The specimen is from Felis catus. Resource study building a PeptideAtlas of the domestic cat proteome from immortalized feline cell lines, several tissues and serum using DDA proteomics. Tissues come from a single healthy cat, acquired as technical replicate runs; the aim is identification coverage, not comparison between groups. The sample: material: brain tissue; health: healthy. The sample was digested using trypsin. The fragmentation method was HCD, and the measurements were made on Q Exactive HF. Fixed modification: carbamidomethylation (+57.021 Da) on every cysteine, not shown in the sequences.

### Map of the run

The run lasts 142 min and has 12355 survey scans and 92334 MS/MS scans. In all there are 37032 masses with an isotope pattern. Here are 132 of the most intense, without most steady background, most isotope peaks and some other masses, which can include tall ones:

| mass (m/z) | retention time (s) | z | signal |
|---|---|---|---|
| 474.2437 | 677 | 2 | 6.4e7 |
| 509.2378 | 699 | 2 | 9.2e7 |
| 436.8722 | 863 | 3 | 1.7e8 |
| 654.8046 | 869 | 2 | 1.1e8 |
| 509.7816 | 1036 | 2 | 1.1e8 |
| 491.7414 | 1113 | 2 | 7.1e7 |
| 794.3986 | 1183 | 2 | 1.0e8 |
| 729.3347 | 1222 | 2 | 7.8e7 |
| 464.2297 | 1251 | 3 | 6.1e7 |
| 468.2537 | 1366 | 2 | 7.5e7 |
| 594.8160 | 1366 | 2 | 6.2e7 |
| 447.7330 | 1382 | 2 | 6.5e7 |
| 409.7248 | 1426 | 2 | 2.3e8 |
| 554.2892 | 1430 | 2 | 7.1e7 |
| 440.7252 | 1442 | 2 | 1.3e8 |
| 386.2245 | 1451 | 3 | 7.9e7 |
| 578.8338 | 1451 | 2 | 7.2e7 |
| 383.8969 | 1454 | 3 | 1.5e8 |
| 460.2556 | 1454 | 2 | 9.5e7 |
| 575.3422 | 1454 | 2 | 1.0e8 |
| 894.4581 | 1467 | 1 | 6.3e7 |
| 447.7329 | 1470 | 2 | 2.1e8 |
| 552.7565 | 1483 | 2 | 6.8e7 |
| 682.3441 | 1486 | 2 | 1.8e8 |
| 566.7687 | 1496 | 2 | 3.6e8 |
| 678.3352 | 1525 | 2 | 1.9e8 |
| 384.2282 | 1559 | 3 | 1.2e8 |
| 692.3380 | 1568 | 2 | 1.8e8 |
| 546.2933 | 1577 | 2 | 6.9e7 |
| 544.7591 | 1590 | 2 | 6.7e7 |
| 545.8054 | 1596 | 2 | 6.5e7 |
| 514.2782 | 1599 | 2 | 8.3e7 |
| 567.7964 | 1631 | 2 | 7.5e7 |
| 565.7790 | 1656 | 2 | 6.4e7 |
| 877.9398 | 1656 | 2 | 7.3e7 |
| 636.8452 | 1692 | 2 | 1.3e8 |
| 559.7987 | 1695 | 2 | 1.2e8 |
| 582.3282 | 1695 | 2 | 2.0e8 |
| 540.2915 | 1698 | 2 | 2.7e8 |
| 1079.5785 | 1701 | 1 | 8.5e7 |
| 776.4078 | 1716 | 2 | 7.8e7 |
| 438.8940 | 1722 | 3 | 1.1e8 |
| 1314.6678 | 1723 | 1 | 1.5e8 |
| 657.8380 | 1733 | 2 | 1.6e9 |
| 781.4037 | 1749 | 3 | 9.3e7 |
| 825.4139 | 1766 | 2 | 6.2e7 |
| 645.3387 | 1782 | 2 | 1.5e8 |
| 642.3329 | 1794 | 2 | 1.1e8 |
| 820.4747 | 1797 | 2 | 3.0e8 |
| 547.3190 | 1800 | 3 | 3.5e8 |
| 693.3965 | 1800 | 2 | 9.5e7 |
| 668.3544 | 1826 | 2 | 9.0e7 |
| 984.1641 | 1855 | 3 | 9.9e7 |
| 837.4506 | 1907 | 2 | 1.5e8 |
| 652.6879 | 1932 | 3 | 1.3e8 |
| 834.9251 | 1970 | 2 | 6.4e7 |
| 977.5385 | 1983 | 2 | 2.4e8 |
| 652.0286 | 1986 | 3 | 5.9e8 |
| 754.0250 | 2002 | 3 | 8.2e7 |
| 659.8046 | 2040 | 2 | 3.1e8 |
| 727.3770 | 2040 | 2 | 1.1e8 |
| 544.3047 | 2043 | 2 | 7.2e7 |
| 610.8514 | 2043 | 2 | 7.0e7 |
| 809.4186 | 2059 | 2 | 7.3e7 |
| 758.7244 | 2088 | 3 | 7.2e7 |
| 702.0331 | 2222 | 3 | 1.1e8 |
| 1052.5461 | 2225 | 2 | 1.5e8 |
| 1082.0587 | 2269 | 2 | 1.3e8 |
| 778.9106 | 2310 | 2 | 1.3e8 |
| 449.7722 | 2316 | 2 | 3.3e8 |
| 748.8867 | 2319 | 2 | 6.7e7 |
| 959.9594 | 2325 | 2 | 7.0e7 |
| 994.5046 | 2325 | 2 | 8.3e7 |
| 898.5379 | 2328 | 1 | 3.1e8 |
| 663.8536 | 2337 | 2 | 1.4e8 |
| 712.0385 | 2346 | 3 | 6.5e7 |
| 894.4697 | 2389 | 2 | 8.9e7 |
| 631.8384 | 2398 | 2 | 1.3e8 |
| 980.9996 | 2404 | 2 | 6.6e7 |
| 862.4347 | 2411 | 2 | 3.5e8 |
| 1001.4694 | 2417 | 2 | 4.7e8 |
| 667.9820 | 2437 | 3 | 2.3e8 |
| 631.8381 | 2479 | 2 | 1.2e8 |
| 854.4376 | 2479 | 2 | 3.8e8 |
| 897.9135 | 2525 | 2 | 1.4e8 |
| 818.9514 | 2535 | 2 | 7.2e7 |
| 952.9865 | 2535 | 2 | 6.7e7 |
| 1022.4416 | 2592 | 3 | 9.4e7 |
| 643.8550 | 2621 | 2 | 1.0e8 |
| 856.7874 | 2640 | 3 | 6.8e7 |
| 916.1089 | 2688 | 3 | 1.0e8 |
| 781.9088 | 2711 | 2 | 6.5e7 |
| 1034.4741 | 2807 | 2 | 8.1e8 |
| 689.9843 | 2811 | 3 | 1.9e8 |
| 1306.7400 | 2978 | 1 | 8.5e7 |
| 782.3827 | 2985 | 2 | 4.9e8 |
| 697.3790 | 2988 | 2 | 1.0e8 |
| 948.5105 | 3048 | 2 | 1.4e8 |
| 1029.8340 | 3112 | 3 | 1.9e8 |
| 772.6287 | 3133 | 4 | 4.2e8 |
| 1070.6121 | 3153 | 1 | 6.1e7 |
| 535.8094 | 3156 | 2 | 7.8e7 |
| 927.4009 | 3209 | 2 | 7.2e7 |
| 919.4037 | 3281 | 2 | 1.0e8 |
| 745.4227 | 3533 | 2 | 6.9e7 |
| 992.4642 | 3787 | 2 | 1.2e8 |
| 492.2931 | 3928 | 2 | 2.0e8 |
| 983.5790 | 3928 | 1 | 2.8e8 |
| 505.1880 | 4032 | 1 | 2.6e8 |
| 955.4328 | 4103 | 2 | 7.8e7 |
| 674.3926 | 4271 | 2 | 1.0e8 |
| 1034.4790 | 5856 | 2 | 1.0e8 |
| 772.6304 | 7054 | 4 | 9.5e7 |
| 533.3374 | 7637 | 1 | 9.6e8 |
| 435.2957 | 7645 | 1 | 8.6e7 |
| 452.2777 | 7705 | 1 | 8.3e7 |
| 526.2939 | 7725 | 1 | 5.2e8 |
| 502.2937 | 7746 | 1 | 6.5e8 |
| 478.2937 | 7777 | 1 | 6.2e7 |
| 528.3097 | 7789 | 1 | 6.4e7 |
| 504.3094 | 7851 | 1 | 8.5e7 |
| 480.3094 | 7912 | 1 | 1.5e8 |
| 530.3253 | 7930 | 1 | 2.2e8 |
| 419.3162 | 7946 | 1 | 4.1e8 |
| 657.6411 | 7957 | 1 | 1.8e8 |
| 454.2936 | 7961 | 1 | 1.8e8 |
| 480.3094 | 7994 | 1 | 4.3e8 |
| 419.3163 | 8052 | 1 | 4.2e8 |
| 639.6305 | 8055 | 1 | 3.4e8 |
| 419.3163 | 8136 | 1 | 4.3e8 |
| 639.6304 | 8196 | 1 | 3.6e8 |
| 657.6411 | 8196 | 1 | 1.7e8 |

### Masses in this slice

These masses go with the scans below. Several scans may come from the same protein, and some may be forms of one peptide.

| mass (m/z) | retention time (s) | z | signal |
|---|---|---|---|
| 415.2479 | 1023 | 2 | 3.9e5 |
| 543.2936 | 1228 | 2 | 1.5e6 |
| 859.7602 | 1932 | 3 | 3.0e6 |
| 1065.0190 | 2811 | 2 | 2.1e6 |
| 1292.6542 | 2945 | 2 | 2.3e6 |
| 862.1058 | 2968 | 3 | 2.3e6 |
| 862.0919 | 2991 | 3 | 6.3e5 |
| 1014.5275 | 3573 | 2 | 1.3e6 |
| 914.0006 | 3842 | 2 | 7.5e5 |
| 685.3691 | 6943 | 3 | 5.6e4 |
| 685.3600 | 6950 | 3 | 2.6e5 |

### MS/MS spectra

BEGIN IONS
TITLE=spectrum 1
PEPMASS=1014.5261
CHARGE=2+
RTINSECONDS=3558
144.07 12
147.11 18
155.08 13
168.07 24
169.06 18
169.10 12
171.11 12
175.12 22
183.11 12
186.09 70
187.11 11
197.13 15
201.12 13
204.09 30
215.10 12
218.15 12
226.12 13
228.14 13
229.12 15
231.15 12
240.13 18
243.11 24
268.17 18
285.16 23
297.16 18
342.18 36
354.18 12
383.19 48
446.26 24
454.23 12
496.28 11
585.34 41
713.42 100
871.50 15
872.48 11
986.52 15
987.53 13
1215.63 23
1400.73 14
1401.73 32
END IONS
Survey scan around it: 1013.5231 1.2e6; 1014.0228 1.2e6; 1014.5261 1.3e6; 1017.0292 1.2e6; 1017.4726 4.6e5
Matches:
  APVDNSPGPSHWPQRARR - outside chance
  LNGGGQIMLNSLHKYEPR picked at isotope +1 - outside chance
The fragments do not clearly separate these candidates.
Peaks accounted for under the best match: 175.12 [y1], 169.10 [b2], 268.17 [b3], 383.19 [b4]

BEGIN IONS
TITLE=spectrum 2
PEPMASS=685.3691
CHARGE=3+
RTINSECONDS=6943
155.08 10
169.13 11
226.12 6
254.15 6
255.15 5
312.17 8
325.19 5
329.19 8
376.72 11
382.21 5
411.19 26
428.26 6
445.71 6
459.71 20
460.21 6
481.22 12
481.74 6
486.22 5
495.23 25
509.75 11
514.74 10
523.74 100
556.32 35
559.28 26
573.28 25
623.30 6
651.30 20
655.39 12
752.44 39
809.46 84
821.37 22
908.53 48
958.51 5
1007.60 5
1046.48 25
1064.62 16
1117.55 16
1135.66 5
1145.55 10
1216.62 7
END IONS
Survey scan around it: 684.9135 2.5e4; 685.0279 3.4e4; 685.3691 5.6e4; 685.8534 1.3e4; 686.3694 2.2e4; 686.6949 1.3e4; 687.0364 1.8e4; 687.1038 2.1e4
Matches:
  LNNQYQPMGPNPRVPLSK picked at isotope +1 - uncertain
  ARAVTCRPPGRAFGQVGPR picked at isotope +1 - outside chance
The fragments do not clearly separate these candidates.
Source protein: Myeloperoxidase (MPO, A0ABI7ZAM4), if the peptide is right
Peaks accounted for under the best match: 1007.60 [y9], 1064.62 [y10], 1046.48 [b9]

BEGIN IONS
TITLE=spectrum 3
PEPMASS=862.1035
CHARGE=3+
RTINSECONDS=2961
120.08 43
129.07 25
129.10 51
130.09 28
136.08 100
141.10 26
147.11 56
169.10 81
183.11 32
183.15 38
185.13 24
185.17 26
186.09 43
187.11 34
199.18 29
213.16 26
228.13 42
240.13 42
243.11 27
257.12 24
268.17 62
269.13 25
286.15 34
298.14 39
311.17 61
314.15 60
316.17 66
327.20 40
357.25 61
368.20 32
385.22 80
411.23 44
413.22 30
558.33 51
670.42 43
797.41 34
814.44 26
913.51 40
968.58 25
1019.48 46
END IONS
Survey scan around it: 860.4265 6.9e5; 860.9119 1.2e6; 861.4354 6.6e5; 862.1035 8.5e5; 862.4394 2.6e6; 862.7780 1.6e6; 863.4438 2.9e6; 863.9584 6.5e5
Matches:
  AGGAGVPAFYTSTGYGTLVQQGGSPIK - probable
Source protein: Succinyl-CoA:3-ketoacid-coenzyme A transferase (OXCT1, A0ABI7Z1F6)
Peaks accounted for: 147.11 [y1], 357.25 [y3], 558.33 [y6], 814.44 [y8], 913.51 [y9], 129.07 [b2], 186.09 [b3], 257.12 [b4], 314.15 [b5], 413.22 [b6], 129.10 [y1-H2O], 130.09 [y1-NH3], 797.41 [y8-NH3], 385.22 [a6], 228.13 [AGV internal], 243.11 [QGG internal], 268.17 [VPA internal], 316.17 [PAF internal], 120.08 [Imm-F], 136.08 [Imm-Y]

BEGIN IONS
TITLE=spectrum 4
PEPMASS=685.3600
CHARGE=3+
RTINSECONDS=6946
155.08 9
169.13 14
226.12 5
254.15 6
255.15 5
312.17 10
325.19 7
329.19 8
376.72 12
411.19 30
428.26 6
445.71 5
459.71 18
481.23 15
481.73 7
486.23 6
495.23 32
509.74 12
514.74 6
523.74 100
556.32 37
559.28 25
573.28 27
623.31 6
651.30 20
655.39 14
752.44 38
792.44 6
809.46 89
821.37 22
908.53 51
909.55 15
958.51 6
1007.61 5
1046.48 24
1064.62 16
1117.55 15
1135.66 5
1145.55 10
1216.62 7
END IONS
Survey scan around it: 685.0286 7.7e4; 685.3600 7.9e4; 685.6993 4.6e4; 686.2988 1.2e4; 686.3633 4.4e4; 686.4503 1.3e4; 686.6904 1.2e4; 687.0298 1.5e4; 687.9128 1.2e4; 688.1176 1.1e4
Matches:
  LNNQYQPMGPNPRVPLSK picked at isotope +1 - outside chance
  LN(deam)NQYQPMGPNPRVPLSK - outside chance
The extra dalton could be deamidation or an isotope peak.
Source protein: Myeloperoxidase (MPO, A0ABI7ZAM4), if the peptide is right
Peaks accounted for under the best match: 1007.61 [y9], 1064.62 [y10], 792.44 [y14(2+)], 1046.48 [b9]

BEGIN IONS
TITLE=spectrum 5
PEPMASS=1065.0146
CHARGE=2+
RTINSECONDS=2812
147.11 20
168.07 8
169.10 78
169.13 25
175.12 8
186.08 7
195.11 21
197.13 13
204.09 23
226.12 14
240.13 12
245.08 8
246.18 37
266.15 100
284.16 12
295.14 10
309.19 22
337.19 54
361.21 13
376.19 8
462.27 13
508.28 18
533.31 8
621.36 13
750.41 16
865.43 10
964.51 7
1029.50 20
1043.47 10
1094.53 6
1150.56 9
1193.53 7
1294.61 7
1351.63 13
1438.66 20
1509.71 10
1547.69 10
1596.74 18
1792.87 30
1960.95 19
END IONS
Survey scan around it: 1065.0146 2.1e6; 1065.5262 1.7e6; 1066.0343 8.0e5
Matches: no peptide assigned

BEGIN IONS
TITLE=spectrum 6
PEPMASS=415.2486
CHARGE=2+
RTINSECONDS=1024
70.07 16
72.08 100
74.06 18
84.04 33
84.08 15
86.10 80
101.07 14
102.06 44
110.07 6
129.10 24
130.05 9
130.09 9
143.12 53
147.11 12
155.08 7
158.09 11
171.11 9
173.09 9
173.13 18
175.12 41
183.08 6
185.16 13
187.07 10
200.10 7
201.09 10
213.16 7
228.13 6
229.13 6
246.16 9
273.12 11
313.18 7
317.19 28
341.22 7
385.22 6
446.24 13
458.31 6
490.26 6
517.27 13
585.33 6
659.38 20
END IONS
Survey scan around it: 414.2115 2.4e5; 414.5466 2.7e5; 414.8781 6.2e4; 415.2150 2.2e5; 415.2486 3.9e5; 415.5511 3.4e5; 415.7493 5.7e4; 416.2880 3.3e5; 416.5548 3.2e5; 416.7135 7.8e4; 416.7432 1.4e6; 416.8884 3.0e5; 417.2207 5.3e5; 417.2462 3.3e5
Matches:
  AVSNAIVR - probable
Source protein: Myeloperoxidase (MPO, A0ABI7ZAM4)
Peaks accounted for: 175.12 [y1], 458.31 [y4], 659.38 [y6], 171.11 [b2], 158.09 [y1-NH3], 143.12 [a2], 185.16 [IV-CO internal], 213.16 [IV internal], 273.12 [SNA internal], 72.08 [Imm-V], 86.10 [Imm-L/I]

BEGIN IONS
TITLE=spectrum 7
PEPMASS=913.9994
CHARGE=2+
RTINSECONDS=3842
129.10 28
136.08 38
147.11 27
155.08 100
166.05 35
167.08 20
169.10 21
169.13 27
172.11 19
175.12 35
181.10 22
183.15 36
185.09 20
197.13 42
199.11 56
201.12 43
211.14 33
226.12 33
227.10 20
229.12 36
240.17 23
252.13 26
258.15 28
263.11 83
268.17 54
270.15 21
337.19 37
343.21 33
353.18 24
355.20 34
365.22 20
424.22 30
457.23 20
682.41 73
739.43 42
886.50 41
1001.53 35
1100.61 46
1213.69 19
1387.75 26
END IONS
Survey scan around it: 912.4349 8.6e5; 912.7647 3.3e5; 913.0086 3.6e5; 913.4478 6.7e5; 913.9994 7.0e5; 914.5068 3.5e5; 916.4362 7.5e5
Matches:
  TAPGLSSIVDFGPPLVEK - secure
Source protein: Actin interacting protein 3-like C-terminal domain-containing protein (KIAA1217, A0ABI7XN02)
Peaks accounted for: 147.11 [y1], 682.41 [y6], 739.43 [y7], 886.50 [y8], 1001.53 [y9], 1100.61 [y10], 1213.69 [y11], 1387.75 [y13], 270.15 [b3], 129.10 [y1-H2O], 258.15 [y2-H2O], 155.08 [b2-H2O], 252.13 [b3-H2O], 226.12 [APG internal], 268.17 [PGL internal], 355.20 [PGLS internal]

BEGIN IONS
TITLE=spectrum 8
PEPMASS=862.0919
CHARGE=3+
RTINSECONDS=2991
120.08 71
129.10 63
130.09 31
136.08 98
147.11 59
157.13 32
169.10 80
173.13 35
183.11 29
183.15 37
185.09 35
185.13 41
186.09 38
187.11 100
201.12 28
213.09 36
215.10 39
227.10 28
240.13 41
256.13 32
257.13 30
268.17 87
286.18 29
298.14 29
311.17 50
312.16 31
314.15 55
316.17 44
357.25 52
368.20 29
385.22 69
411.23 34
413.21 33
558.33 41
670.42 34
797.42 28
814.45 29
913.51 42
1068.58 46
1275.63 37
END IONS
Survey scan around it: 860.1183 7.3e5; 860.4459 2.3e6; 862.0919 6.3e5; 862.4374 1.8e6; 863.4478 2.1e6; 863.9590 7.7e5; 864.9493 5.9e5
The same precursor as scan 3 and at about the same time. The peaks in common include that scan's b4, b5, b6, y1, y3, y6, y8 and y9.
Matches:
  AGGAGVPAFYTSTGYGTLVQQGGSPIK - probable
Source protein: Succinyl-CoA:3-ketoacid-coenzyme A transferase (OXCT1, A0ABI7Z1F6)
Peaks accounted for: 147.11 [y1], 357.25 [y3], 558.33 [y6], 814.45 [y8], 913.51 [y9], 186.09 [b3], 257.13 [b4], 314.15 [b5], 413.21 [b6], 129.10 [y1-H2O], 130.09 [y1-NH3], 797.42 [y8-NH3], 385.22 [a6], 268.17 [VPA internal], 316.17 [PAF internal], 120.08 [Imm-F], 136.08 [Imm-Y]

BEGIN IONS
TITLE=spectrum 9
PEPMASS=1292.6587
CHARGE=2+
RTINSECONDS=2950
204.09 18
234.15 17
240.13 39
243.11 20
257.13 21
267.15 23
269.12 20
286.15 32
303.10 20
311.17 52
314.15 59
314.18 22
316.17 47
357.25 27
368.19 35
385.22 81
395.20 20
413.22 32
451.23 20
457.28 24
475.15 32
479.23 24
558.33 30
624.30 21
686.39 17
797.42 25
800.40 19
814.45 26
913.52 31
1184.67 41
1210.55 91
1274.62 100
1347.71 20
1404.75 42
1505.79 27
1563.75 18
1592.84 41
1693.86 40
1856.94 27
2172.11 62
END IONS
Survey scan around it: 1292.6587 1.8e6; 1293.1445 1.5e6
The same neutral mass as scan 3, in a different charge state and at about the same time. Recurring here: scan 3's b4, b5, b6, y3, y6, y8 and y9.
Matches:
  AGGAGVPAFYTSTGYGTLVQQGGSPIK - secure
Source protein: Succinyl-CoA:3-ketoacid-coenzyme A transferase (OXCT1, A0ABI7Z1F6)
Peaks accounted for: 357.25 [y3], 558.33 [y6], 686.39 [y7], 814.45 [y8], 913.52 [y9], 1184.67 [y12], 1347.71 [y13], 1404.75 [y14], 1505.79 [y15], 1592.84 [y16], 1693.86 [y17], 1856.94 [y18], 2172.11 [y21], 257.13 [b4], 314.15 [b5], 413.22 [b6], 797.42 [y8-NH3], 395.20 [b6-H2O], 286.15 [a5], 385.22 [a6], 243.11 [QGG internal], 316.17 [PAF internal], 479.23 [PAFY internal]

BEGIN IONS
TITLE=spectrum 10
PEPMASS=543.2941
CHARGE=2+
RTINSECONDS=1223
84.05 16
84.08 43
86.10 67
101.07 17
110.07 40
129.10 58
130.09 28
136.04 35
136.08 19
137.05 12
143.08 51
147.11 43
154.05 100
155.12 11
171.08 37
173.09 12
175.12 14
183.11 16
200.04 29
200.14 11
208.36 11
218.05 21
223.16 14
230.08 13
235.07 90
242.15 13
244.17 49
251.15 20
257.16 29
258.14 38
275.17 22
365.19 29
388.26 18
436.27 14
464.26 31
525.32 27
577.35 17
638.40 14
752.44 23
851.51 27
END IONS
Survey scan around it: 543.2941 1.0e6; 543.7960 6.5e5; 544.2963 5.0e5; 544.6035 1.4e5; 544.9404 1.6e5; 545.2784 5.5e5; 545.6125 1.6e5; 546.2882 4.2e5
Matches:
  SM(ox)VNLHIQK - secure
Source protein: CDGSH iron-sulfur domain-containing protein 2 (CISD1, A0ABI7Z8T9)
Peaks accounted for: 147.11 [y1], 275.17 [y2], 388.26 [y3], 525.32 [y4], 638.40 [y5], 752.44 [y6], 851.51 [y7], 235.07 [b2], 129.10 [y1-H2O], 130.09 [y1-NH3], 257.16 [y2-H2O], 258.14 [y2-NH3], 171.08 [b2-CH4SO], 365.19 [NLH internal], 464.26 [VNLH internal], 84.05 [Imm-Q-NH3], 84.08 [Imm-K-NH3], 86.10 [Imm-L/I], 101.07 [Imm-Q], 110.07 [Imm-H]

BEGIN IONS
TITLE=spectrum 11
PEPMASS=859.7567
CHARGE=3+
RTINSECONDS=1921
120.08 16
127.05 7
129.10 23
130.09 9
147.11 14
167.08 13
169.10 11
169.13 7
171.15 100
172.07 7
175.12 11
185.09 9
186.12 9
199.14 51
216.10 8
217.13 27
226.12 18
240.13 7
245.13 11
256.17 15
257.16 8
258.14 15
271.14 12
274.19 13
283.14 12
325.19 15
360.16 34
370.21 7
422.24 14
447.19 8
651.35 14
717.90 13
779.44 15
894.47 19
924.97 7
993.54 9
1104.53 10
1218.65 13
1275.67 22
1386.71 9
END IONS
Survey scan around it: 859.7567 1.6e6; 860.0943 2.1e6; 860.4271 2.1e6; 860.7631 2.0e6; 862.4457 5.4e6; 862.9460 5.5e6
Matches:
  VVGNPFDSQTEQGPQVDKTQFQK - secure
Source protein: Aldehyde dehydrogenase domain-containing protein (ALDH2, A0ABI8ADG5)
Peaks accounted for: 147.11 [y1], 422.24 [y3], 651.35 [y5], 779.44 [y6], 894.47 [y7], 993.54 [y8], 1218.65 [y10], 1275.67 [y11], 924.97 [y16(2+)], 1104.53 [y19(2+)], 199.14 [b2], 256.17 [b3], 370.21 [b4], 129.10 [y1-H2O], 130.09 [y1-NH3], 257.16 [y2-H2O], 258.14 [y2-NH3], 1386.71 [y12-NH3], 171.15 [a2], 172.07 [GN internal], 216.10 [SQ internal], 217.13 [PF-CO internal], 226.12 [PQ internal], 245.13 [PF internal], 271.14 [VGN internal], 283.14 [QGP internal], 325.19 [PQV internal], 360.16 [PFD internal], 447.19 [PFDS internal], 120.08 [Imm-F]

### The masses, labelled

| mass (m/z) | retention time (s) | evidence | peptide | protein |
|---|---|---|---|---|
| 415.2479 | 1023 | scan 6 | AVSNAIVR | MPO |
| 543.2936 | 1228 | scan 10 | SM(ox)VNLHIQK | CISD1 |
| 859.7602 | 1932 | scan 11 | VVGNPFDSQTEQGPQVDKTQFQK | ALDH2 |
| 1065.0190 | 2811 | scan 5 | unassigned | - |
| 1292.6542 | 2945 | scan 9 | AGGAGVPAFYTSTGYGTLVQQGGSPIK | OXCT1 |
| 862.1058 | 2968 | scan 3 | AGGAGVPAFYTSTGYGTLVQQGGSPIK | OXCT1 |
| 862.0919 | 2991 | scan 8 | AGGAGVPAFYTSTGYGTLVQQGGSPIK | OXCT1 |
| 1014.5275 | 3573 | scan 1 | APVDNSPGPSHWPQRARR (only a guess) | - |
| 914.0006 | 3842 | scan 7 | TAPGLSSIVDFGPPLVEK | Actin interacting protein 3-like C-terminal domain-containing protein (A0ABI7XN02) |
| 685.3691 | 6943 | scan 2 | LNNQYQPMGPNPRVPLSK picked at isotope +1 (only a guess) | MPO, if the peptide is right |
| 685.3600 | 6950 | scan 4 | LNNQYQPMGPNPRVPLSK picked at isotope +1 (only a guess) | MPO, if the peptide is right |